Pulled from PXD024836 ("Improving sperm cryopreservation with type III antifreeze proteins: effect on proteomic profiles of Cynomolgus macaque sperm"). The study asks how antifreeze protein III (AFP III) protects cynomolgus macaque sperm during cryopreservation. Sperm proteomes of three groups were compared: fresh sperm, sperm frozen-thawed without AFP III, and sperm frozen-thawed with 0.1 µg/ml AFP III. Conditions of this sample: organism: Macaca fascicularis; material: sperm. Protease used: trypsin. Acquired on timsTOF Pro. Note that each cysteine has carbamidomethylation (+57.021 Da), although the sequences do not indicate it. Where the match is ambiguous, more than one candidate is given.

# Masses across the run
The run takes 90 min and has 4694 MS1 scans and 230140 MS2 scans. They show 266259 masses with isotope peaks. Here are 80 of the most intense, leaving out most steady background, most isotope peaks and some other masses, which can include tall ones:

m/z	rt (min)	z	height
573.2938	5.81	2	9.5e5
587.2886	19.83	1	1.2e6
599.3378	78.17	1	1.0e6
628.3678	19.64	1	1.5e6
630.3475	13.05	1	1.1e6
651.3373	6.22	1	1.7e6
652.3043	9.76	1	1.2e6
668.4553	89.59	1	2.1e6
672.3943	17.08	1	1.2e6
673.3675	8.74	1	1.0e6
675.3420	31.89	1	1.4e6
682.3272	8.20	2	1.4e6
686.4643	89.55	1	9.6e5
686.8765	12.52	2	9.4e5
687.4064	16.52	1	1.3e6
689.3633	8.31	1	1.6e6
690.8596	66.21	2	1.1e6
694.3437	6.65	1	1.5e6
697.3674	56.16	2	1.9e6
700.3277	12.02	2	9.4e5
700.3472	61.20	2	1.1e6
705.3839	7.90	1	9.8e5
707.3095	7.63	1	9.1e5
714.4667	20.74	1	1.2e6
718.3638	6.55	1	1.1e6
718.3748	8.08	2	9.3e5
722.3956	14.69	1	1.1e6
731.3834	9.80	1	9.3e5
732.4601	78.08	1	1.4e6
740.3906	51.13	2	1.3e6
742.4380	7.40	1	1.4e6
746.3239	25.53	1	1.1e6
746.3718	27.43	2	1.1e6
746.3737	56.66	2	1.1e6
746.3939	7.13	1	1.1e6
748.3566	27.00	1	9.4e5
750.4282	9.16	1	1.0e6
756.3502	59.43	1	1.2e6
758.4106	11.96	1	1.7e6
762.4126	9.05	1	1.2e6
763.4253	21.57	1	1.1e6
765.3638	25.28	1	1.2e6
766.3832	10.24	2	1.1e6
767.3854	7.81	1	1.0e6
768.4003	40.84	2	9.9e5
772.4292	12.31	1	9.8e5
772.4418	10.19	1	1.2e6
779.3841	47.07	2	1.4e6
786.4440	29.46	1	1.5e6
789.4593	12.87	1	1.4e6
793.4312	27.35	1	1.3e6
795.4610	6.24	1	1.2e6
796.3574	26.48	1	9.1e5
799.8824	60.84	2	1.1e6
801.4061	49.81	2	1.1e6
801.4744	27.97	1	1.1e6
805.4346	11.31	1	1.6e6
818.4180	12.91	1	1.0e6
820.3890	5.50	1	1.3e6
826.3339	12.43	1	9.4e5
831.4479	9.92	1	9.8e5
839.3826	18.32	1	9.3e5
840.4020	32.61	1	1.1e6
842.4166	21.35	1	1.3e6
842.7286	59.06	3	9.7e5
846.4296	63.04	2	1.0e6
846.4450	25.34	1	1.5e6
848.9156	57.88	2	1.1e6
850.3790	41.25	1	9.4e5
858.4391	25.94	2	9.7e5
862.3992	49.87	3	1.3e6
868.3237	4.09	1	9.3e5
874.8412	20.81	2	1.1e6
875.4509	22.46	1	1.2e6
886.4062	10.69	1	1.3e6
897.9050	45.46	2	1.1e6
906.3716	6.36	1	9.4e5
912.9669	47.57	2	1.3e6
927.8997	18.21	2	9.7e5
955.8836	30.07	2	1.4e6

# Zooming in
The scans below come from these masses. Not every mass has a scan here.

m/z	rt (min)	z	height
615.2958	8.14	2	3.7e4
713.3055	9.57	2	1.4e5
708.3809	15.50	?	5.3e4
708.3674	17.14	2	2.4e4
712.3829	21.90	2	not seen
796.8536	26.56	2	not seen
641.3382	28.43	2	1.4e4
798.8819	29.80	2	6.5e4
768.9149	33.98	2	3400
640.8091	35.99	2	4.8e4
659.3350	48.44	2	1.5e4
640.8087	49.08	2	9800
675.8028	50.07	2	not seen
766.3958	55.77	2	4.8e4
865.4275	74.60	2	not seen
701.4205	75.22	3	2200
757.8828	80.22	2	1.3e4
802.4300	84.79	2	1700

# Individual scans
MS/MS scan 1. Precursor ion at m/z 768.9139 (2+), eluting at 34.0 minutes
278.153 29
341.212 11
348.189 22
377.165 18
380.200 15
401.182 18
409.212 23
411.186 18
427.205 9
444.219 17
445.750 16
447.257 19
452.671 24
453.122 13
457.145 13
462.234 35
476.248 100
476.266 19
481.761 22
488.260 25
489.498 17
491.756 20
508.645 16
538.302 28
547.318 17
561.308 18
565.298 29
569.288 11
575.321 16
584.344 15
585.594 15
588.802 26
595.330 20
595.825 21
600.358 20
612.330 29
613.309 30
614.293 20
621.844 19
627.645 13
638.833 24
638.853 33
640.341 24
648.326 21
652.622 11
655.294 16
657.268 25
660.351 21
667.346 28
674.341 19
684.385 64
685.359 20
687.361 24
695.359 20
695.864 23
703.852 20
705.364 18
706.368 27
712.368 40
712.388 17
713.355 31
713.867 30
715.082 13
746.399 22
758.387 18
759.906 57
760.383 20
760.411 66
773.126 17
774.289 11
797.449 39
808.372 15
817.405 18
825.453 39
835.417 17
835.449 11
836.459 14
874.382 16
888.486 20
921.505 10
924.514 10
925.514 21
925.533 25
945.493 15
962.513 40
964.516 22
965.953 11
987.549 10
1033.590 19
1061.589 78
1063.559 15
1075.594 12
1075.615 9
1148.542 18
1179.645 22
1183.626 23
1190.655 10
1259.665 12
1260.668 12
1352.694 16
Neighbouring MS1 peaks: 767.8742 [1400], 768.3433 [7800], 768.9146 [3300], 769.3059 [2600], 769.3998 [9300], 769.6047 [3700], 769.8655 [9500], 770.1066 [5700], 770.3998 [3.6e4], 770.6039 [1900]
Call: IFSNLHIVHPTMK, 99%
Assignments:
278.153  y_2
476.248  y_4
613.309  y_5
712.388  y_6
962.513  y_8
481.761  y_8++
1075.615  y_9
538.302  y_9++
595.330  y_10++
638.853  y_11++
348.189  b_3
462.234  b_4
575.321  b_5
712.368  b_6
825.453  b_7
924.514  b_8
1061.589  b_9
1259.665  b_11
695.864  b_12++
945.493  y_8-NH3
703.852  y_12-NH3++
444.219  b_4-H2O
695.359  b_6-NH3
621.844  b_11-NH3++
687.361  b_12-NH3++
547.318  a_5
1033.590  a_9
759.906  p-H2O++
760.411  p-NH3++
1260.668  b_11 isotope

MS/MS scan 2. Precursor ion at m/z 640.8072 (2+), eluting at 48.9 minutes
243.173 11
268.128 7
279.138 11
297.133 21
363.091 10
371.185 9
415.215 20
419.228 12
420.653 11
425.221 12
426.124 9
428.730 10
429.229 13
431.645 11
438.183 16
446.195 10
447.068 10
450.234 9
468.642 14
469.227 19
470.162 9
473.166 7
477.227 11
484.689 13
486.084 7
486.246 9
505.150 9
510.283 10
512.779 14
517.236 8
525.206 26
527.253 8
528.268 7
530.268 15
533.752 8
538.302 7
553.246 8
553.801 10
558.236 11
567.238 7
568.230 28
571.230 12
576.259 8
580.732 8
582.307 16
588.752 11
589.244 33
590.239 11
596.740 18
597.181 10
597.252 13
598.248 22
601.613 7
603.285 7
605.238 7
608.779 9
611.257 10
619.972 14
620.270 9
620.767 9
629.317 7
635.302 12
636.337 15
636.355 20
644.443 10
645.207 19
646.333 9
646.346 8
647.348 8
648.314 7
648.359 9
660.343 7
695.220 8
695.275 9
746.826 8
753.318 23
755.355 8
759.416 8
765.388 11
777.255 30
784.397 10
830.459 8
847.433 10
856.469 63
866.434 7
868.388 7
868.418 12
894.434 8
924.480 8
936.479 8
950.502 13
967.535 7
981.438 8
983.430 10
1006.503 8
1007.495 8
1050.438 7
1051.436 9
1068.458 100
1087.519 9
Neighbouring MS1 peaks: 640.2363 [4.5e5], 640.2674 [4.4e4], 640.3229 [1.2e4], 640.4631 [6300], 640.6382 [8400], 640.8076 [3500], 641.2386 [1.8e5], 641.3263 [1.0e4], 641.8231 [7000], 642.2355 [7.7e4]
Call: IVSDLIDSCMK, 99%
Assignments:
438.183  y_3
525.206  y_4
753.318  y_6
981.438  y_8
1068.458  y_9
415.215  b_4
1050.438  y_9-H2O
1051.436  y_9-NH3
510.283  b_5-H2O

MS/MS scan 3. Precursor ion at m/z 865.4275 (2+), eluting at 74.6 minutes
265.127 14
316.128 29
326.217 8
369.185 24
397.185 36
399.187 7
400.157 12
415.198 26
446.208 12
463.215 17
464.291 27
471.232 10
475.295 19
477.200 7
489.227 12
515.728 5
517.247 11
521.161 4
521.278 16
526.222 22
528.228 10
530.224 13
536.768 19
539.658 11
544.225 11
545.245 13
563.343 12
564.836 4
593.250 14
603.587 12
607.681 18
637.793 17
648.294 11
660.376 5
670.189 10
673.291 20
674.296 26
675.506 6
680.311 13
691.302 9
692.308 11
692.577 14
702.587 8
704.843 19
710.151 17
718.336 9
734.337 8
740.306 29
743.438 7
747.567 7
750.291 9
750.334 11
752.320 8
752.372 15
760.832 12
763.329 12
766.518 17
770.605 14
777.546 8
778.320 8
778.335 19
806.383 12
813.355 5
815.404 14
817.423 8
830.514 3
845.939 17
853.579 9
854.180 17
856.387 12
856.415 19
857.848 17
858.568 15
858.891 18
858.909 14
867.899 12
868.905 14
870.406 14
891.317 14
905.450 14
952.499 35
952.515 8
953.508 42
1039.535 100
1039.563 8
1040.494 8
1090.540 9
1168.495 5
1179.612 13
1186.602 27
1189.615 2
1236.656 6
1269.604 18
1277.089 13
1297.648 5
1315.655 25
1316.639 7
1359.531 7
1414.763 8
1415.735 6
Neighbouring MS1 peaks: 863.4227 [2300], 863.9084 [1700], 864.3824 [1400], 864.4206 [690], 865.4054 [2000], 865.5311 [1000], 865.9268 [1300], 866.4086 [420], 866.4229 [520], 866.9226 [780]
Call: EWVEFSPYEVGFLK, 90%
Assignments:
464.291  y_4
952.515  y_8
1039.535  y_9
1186.602  y_10
1315.655  y_11
316.128  b_2
415.198  b_3
691.302  b_5
778.335  b_6
1297.648  y_11-H2O
397.185  b_3-H2O
526.222  b_4-H2O
673.291  b_5-H2O
856.415  p-H2O++
463.215  internal VEFS
477.200  internal SPYE

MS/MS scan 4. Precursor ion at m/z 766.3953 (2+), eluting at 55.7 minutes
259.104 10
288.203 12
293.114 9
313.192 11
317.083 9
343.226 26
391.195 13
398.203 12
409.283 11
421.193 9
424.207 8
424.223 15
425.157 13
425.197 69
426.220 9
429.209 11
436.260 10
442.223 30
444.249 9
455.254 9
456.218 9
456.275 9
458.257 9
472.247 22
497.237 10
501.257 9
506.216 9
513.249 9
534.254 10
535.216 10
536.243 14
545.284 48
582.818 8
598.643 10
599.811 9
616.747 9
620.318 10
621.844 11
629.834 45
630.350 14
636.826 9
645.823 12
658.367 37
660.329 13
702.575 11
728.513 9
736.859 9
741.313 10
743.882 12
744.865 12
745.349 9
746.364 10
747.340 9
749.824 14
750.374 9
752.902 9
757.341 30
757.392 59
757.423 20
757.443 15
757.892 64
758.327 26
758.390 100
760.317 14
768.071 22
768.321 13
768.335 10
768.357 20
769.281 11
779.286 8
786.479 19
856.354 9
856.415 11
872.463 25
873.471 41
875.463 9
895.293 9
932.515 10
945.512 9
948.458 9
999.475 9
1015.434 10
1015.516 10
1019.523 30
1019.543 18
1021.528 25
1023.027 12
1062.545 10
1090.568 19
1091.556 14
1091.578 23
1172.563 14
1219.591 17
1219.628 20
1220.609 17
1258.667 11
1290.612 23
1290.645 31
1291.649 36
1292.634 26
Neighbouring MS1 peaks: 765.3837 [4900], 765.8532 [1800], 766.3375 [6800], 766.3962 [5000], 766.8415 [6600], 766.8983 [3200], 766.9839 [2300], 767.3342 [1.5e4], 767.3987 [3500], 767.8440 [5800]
Call: QIAEAFDVLSDPVK, 99%
Assignments:
343.226  y_3
458.257  y_4
545.284  y_5
658.367  y_6
757.443  y_7
872.463  y_8
1019.543  y_9
1090.568  y_10
1219.628  y_11
1290.645  y_12
645.823  y_12++
313.192  b_3
442.223  b_4
660.329  b_6
501.257  y_9-H2O++
636.826  y_12-H2O++
424.223  b_4-H2O
425.197  b_4-NH3
757.341  b_7-H2O
758.327  b_7-NH3
856.415  b_8-H2O
1172.563  b_11-NH3
757.392  p-H2O++
757.892  p-NH3++
758.390  p-NH3++ isotope
1091.578  y_10 isotope
1291.649  y_12 isotope

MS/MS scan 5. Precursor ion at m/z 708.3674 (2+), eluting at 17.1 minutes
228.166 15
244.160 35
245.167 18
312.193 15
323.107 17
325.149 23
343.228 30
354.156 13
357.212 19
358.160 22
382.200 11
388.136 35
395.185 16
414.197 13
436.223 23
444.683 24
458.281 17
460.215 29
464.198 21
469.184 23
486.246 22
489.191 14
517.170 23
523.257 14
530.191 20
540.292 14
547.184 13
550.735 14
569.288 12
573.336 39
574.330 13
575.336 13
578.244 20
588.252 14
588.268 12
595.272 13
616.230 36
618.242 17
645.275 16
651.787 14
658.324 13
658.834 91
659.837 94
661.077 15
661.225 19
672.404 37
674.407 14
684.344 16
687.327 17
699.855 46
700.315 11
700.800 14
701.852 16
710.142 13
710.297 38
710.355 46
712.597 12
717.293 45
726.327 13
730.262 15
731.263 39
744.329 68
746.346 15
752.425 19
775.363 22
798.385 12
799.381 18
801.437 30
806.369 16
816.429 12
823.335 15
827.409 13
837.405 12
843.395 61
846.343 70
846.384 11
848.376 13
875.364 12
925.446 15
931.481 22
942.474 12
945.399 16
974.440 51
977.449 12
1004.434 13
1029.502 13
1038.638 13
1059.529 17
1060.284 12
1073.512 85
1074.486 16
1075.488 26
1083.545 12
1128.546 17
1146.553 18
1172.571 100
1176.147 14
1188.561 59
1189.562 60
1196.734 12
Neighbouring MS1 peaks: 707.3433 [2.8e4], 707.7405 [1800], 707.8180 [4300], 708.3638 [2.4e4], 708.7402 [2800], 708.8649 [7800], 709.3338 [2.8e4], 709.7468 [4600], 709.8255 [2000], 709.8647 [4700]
Call: VKEEEEVMVVPK, 99%
Assignments:
244.160  y_2
343.228  y_3
573.336  y_5
672.404  y_6
801.437  y_7
1059.529  y_9
1188.561  y_10
658.834  y_11++
228.166  b_2
357.212  b_3
486.246  b_4
744.329  b_6
843.395  b_7
974.440  b_8
1073.512  b_9
1172.571  b_10
726.327  b_6-H2O
699.855  p-NH3++
517.170  internal EEEE
1189.562  y_10 isotope

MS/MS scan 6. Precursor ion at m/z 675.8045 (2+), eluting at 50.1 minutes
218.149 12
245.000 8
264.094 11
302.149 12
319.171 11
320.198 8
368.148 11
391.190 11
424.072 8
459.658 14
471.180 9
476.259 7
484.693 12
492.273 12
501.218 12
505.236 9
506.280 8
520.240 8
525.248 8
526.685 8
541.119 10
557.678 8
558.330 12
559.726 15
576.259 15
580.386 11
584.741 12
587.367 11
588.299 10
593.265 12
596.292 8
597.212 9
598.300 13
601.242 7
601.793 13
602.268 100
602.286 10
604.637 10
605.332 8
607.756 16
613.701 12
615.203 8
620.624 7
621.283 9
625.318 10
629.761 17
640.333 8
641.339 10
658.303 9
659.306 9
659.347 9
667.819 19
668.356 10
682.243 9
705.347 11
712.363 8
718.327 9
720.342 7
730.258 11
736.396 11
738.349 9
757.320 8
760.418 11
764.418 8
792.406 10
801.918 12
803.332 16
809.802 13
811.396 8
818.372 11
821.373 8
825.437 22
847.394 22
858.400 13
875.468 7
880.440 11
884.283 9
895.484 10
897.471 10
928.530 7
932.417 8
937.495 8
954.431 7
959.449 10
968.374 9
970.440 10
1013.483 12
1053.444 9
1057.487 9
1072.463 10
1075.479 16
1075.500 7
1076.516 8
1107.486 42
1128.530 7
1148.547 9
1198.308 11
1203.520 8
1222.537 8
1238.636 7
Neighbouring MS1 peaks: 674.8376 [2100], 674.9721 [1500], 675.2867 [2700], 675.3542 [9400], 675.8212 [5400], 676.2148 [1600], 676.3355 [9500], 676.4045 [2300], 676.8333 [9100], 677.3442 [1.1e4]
Call: FPSSGGCGPANTAK, 45% or something unlisted, 55%
Assignments:
218.149  y_2
818.372  y_8
932.417  y_10
1203.520  y_13
602.268  y_13++
640.333  y_7-H2O
501.218  y_11-H2O++
593.265  y_13-H2O++

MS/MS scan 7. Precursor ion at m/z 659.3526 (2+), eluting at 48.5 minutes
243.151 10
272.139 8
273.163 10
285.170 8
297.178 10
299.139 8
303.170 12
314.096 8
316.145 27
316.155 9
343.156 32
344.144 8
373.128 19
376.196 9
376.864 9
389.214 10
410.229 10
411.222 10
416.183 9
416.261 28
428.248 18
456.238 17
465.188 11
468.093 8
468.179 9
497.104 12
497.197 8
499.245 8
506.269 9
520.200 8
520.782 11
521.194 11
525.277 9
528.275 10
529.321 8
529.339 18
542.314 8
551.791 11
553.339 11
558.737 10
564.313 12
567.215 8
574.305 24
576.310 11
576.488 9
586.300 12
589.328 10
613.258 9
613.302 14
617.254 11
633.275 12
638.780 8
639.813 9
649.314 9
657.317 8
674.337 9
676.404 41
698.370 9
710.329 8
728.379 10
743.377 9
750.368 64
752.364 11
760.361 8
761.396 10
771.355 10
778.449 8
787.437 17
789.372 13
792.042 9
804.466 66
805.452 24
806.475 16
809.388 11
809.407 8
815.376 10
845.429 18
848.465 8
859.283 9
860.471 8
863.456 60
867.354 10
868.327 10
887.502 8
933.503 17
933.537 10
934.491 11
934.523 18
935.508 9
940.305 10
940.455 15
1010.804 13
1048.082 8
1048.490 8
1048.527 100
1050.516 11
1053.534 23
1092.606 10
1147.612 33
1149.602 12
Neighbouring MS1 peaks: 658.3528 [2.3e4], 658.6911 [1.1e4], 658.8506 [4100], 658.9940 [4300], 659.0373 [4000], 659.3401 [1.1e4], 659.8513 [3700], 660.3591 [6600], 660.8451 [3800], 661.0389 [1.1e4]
Call: GIVN(deam)EQFLLQR, 98%
Assignments:
303.170  y_2
416.261  y_3
529.339  y_4
676.404  y_5
804.466  y_6
933.503  y_7
1048.527  y_8
1147.612  y_9
574.305  y_9++
789.372  b_7
787.437  y_6-NH3
771.355  b_7-H2O
344.144  internal VN(deam)E
389.214  internal QFL
520.200  internal N(deam)EQF

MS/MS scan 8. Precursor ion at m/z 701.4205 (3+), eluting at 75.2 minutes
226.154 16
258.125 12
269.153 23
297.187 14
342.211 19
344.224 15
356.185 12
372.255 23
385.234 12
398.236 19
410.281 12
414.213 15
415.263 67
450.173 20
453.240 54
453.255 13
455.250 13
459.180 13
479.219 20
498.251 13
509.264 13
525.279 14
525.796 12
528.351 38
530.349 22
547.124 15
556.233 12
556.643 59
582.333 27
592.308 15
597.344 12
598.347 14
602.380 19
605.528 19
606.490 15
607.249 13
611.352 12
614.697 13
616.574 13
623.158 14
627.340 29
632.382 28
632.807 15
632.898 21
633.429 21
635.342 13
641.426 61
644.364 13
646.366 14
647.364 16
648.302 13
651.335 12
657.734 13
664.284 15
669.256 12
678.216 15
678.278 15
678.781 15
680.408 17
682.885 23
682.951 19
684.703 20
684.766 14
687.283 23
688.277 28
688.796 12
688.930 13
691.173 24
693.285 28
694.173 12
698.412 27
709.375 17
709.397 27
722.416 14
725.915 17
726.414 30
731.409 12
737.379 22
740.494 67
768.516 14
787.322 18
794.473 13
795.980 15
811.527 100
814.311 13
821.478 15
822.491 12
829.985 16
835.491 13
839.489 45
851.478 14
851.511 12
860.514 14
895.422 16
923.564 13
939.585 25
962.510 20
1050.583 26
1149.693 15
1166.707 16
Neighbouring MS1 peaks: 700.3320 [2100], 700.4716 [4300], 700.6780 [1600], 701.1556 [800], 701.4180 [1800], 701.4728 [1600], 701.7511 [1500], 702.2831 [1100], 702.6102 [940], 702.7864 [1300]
Call: VTIAQGGVLPNIQAVLLPK(carb)K, 80% or VTIAQGGVLPNIQAVLLPKK(carb), 10%
The fragments leave the site open.
Assignments (top candidate):
415.263  y_3
528.351  y_4
641.426  y_5
740.494  y_6
811.527  y_7
939.585  y_8
1166.707  y_10
632.382  y_11++
688.930  y_12++
385.234  b_4
627.340  b_7
726.414  b_8
839.489  b_9
1050.583  b_11
398.236  y_3-NH3
1149.693  y_10-NH3
680.408  y_12-NH3++
709.397  b_8-NH3
821.478  b_9-H2O
698.412  a_8
453.240  internal PNIQ

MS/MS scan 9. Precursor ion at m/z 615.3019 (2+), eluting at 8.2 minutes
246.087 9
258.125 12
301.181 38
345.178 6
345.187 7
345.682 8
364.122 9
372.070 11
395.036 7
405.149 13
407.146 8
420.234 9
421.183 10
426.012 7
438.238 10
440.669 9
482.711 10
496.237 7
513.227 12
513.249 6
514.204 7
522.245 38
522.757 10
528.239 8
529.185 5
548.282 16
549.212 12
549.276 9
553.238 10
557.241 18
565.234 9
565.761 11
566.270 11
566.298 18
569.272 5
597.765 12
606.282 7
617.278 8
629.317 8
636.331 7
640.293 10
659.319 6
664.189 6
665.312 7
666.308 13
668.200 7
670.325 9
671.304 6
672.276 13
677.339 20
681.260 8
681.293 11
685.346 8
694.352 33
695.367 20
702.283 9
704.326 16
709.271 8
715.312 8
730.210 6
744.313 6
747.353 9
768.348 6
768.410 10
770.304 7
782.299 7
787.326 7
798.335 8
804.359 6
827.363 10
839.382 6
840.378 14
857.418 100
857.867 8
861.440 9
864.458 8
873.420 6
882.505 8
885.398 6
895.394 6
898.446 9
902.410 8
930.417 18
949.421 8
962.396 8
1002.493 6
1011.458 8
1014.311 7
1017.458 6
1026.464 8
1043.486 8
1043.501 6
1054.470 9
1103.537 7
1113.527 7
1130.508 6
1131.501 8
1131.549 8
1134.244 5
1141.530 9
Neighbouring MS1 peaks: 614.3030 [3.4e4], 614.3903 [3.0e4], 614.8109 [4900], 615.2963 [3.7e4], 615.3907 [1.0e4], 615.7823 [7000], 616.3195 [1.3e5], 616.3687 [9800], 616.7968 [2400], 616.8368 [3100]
Call: VSWYQQHPGK, 99%
Assignments:
301.181  y_3
438.238  y_4
566.298  y_5
694.352  y_6
857.418  y_7
1043.501  y_8
522.245  y_8++
1130.508  y_9
565.761  y_9++
1026.464  b_8
549.276  y_5-NH3
677.339  y_6-NH3
840.378  y_7-NH3
557.241  y_9-NH3++
345.187  a_3
606.282  p-H2O++
565.234  internal SWYQ

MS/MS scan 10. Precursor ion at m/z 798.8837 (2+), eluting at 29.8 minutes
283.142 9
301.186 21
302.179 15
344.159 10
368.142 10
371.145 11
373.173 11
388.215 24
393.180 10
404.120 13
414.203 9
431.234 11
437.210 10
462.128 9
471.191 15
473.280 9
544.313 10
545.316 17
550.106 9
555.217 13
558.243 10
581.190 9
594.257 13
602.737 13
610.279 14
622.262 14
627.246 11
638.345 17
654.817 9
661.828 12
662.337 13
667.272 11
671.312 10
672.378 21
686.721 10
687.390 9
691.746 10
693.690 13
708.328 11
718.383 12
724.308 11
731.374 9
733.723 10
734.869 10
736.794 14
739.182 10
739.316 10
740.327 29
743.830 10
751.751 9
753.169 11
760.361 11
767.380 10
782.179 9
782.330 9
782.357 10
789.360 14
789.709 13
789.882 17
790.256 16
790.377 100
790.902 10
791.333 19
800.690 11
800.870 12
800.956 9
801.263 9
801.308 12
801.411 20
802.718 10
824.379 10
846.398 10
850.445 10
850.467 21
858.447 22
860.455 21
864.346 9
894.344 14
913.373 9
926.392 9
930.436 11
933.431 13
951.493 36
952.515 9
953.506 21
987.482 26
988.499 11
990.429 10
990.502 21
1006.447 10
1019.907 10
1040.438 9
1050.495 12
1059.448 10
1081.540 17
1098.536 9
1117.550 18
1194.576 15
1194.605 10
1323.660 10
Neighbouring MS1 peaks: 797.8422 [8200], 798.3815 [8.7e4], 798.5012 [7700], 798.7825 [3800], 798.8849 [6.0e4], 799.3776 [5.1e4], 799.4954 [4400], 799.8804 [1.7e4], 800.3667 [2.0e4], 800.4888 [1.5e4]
Call: QQELE(-h2o)EWQLQQR, 65% or QQE(-h2o)LEEWQLQQR, 20% or something unlisted, 15%
The fragments leave the site open.
Assignments (top candidate):
431.234  y_3
544.313  y_4
672.378  y_5
858.447  y_6
987.482  y_7
1098.536  y_8
734.869  y_11++
610.279  b_5
739.316  b_6
414.203  y_3-NH3
1194.576  y_9-NH3
661.828  y_10-H2O++
789.882  p-H2O++
790.377  p-NH3++
555.217  internal E(-h2o)EWQ

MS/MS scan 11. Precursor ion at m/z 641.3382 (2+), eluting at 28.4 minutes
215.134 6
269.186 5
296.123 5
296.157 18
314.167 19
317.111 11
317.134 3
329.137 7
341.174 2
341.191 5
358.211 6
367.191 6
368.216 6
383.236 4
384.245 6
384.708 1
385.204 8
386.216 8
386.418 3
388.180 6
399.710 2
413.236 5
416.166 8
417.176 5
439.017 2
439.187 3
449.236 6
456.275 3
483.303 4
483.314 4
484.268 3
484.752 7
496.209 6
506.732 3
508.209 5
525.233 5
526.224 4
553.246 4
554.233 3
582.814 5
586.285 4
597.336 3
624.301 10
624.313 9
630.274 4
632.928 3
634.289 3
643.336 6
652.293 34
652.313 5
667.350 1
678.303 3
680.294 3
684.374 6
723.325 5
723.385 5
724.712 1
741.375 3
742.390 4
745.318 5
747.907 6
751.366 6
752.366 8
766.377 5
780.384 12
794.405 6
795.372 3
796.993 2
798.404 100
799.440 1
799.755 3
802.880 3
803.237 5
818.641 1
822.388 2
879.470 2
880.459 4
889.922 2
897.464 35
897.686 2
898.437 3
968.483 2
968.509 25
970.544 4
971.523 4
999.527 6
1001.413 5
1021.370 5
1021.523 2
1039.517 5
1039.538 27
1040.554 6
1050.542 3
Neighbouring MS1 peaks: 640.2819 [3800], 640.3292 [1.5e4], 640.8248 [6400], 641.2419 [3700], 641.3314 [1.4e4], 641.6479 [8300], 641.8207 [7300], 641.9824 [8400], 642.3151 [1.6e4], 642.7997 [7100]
Call: ELAAVGGSDVHVK, 99%
Assignments:
383.236  y_3
597.336  y_5
684.374  y_6
741.375  y_7
798.404  y_8
399.710  y_8++
897.464  y_9
449.236  y_9++
968.509  y_10
484.752  y_10++
1039.538  y_11
314.167  b_3
385.204  b_4
484.268  b_5
723.385  y_7-H2O
780.384  y_8-H2O
879.470  y_9-H2O
880.459  y_9-NH3
1021.523  y_11-H2O
296.157  b_3-H2O
367.191  b_4-H2O
667.350  b_8-H2O
215.134  a_2
456.275  a_5
439.187  internal SDVH

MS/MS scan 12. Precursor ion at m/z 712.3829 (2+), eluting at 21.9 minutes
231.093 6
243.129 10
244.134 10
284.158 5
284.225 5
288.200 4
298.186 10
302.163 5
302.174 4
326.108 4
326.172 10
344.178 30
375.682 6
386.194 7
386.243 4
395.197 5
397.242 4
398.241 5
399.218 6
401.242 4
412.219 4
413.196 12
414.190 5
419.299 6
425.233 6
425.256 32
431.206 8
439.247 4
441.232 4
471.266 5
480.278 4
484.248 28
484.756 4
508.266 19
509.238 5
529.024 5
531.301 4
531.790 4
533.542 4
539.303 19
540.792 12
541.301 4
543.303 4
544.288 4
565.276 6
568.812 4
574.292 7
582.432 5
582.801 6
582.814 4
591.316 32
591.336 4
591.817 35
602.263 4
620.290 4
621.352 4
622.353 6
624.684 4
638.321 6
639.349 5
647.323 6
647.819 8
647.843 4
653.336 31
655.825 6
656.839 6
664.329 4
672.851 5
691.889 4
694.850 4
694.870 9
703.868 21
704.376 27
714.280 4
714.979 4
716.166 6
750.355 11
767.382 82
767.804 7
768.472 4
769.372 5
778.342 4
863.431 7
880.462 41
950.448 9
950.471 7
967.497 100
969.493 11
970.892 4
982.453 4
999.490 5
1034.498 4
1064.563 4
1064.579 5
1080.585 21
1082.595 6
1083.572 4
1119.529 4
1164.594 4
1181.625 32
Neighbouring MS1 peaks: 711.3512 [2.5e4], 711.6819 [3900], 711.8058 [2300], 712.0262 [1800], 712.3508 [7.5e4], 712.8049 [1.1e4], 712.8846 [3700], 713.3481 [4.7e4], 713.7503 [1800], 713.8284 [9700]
Call: LETLSLNNNHLR, 99%
Assignments:
288.200  y_2
425.256  y_3
539.303  y_4
653.336  y_5
767.382  y_6
880.462  y_7
967.497  y_8
484.248  y_8++
1080.585  y_9
540.792  y_9++
1181.625  y_10
591.316  y_10++
243.129  b_2
344.178  b_3
544.288  b_5
999.490  b_9
750.355  y_6-NH3
375.682  y_6-NH3++
863.431  y_7-NH3
950.471  y_8-NH3
531.790  y_9-H2O++
1164.594  y_10-NH3
582.801  y_10-NH3++
647.323  y_11-NH3++
326.172  b_3-H2O
439.247  b_4-H2O
1119.529  b_10-NH3
703.868  p-NH3++
231.093  internal ET
431.206  internal ETLS
591.817  y_10++ isotope
704.376  p-NH3++ isotope

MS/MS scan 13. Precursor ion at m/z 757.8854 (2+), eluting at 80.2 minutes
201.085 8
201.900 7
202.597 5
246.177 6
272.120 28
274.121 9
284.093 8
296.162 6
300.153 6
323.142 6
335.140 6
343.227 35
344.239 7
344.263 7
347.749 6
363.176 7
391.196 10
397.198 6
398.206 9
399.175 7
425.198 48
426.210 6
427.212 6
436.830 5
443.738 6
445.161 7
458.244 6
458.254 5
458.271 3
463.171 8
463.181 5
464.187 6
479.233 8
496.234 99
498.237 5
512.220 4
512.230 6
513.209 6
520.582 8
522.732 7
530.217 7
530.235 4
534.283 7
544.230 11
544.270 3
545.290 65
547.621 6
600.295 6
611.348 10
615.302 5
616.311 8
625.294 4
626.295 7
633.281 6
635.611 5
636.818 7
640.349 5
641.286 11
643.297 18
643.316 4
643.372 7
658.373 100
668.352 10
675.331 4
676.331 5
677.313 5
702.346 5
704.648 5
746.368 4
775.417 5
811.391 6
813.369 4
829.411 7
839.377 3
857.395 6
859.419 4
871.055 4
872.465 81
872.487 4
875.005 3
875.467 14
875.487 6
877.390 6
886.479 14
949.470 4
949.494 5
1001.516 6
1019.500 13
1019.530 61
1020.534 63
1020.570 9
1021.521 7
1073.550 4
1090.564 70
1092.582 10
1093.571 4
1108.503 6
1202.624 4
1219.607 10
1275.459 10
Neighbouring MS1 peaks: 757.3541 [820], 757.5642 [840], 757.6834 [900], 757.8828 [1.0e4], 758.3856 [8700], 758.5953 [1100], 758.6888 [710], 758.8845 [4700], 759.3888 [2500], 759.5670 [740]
Relative to scan 4, this peptide measures about 17.02 Da lighter. Recurring here: scan 4's y_3, y_4, y_5, y_6, y_8, y_9, y_10 and y_11. Shifted by that mass: scan 4's b_4 to 425.198, b_6 to 643.316.
Call: (pyro)-QIAEAFDVLSDPVK, 99%
Assignments:
246.177  y_2
343.227  y_3
458.254  y_4
545.290  y_5
658.373  y_6
872.465  y_8
1019.530  y_9
1090.564  y_10
1219.607  y_11
296.162  b_3
425.198  b_4
496.234  b_5
643.316  b_6
857.395  b_8
640.349  y_6-H2O
1001.516  y_9-H2O
1073.550  y_10-NH3
636.818  y_12-H2O++
625.294  b_6-H2O
839.377  b_8-H2O
201.085  internal AE
272.120  internal AEA
463.181  internal EAFD
1020.534  y_9 isotope

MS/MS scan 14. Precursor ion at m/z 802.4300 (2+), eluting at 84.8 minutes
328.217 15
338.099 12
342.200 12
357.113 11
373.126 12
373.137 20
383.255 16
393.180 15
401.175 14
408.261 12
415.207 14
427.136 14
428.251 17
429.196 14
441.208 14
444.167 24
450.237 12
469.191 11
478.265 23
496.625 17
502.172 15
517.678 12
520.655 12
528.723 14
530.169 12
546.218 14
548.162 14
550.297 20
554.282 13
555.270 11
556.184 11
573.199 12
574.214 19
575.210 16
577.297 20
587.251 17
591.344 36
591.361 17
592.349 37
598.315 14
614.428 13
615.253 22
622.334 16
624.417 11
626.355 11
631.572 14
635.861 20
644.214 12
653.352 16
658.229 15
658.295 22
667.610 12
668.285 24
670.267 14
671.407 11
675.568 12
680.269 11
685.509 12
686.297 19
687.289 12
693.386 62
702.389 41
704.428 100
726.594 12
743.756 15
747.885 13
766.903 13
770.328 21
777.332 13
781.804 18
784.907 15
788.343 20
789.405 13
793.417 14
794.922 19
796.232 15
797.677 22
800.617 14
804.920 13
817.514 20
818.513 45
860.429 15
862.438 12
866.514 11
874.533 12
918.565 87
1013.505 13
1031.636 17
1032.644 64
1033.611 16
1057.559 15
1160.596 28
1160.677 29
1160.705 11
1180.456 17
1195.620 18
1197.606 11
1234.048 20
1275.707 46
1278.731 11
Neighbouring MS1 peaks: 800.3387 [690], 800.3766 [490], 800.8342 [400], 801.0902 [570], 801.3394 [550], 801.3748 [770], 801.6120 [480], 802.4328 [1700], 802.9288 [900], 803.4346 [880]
Call: AEQDEITLLLSLMK, 99%
Assignments:
478.265  y_4
591.361  y_5
704.428  y_6
817.514  y_7
918.565  y_8
1031.636  y_9
1160.705  y_10
1275.707  y_11
702.389  y_12++
766.903  y_13++
444.167  b_4
573.199  b_5
686.297  b_6
1013.505  b_9
693.386  y_12-H2O++
427.136  b_4-NH3
556.184  b_5-NH3
668.285  b_6-H2O
770.328  b_7-NH3
1195.620  b_11-H2O
658.295  a_6
793.417  p-H2O++
502.172  internal EQDE

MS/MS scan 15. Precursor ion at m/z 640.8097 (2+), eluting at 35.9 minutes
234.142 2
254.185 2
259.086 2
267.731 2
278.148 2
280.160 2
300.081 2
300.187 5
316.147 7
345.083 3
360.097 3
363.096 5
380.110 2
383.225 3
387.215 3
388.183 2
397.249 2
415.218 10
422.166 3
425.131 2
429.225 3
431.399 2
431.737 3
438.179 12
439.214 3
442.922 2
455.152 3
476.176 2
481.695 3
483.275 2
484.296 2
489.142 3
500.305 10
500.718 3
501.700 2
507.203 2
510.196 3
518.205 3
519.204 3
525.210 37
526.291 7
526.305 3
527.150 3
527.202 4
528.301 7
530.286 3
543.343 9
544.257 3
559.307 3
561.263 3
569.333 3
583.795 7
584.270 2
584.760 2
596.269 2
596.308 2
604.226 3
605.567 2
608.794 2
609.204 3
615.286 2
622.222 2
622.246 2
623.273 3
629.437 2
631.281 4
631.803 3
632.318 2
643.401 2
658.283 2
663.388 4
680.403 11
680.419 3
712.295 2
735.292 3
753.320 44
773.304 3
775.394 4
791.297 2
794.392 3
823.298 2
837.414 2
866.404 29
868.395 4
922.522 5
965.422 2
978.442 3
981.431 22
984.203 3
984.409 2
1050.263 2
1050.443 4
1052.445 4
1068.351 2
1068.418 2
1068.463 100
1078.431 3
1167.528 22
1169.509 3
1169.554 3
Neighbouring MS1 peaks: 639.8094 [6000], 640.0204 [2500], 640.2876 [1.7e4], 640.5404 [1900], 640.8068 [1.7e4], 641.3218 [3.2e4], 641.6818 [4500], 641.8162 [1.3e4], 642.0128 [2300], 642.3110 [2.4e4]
Same precursor as scan 2, but 13 min earlier. Shared peaks include scan 2's b_4, y_3, y_4, y_6, y_8 and y_9.
Call: IVSDLIDSCMK, 99%
Assignments:
278.148  y_2
438.179  y_3
525.210  y_4
753.320  y_6
866.404  y_7
981.431  y_8
1068.463  y_9
1167.528  y_10
584.270  y_10++
300.187  b_3
415.218  b_4
528.301  b_5
507.203  y_4-H2O
622.222  y_5-H2O
1050.443  y_9-H2O
500.305  a_5
631.803  p-H2O++
316.147  internal SDL
345.083  internal DSC-H2O
363.096  internal DSC
476.176  internal IDSC

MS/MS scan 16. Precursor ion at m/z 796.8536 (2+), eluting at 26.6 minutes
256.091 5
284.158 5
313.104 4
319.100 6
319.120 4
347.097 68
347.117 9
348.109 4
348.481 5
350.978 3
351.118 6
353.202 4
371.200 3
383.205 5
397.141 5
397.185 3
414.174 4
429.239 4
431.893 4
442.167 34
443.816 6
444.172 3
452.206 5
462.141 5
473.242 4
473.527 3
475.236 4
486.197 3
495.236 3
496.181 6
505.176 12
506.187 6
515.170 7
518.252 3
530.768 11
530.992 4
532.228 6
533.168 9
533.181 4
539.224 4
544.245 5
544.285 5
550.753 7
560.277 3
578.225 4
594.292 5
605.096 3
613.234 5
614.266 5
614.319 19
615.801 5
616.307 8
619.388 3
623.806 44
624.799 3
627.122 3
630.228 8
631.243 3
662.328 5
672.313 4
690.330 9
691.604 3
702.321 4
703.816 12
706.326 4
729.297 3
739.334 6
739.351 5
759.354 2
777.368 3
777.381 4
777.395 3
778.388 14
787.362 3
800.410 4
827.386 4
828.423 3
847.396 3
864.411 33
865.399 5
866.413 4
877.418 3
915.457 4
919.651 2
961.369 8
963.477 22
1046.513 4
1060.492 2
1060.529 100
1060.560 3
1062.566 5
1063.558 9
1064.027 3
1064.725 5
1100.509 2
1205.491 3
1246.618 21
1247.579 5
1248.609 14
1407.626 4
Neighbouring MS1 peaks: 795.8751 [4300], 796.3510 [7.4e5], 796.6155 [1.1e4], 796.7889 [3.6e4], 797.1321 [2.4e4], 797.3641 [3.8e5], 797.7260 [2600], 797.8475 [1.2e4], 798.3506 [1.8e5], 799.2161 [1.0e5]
Call: DACWPVSYAATHSK, 99%
Assignments:
371.200  y_3
614.319  y_6
777.395  y_7
864.411  y_8
963.477  y_9
1060.529  y_10
530.768  y_10++
1246.618  y_11
623.806  y_11++
703.816  y_12++
739.351  y_13++
347.097  b_3
533.181  b_4
630.228  b_5
729.297  b_6
847.396  y_8-NH3
473.242  y_9-H2O++
515.170  b_4-H2O
961.369  b_8-H2O
319.100  a_3
284.158  internal PVS
383.205  internal WPV
518.252  internal PVSYA

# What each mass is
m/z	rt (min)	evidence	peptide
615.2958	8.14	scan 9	VSWYQQHPGK
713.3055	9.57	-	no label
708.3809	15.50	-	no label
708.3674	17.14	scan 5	VKEEEEVMVVPK
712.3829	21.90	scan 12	LETLSLNNNHLR
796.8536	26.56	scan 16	DACWPVSYAATHSK
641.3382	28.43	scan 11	ELAAVGGSDVHVK
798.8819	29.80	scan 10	QQELE(-h2o)EWQLQQR (site uncertain)
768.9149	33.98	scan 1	IFSNLHIVHPTMK
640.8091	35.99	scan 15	IVSDLIDSCMK
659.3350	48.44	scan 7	GIVN(deam)EQFLLQR
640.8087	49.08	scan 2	IVSDLIDSCMK
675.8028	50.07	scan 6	FPSSGGCGPANTAK (only a guess)
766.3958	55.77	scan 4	QIAEAFDVLSDPVK
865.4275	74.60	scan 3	EWVEFSPYEVGFLK
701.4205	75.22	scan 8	VTIAQGGVLPNIQAVLLPK(carb)K (site uncertain)
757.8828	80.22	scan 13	(pyro)-QIAEAFDVLSDPVK
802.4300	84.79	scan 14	AEQDEITLLLSLMK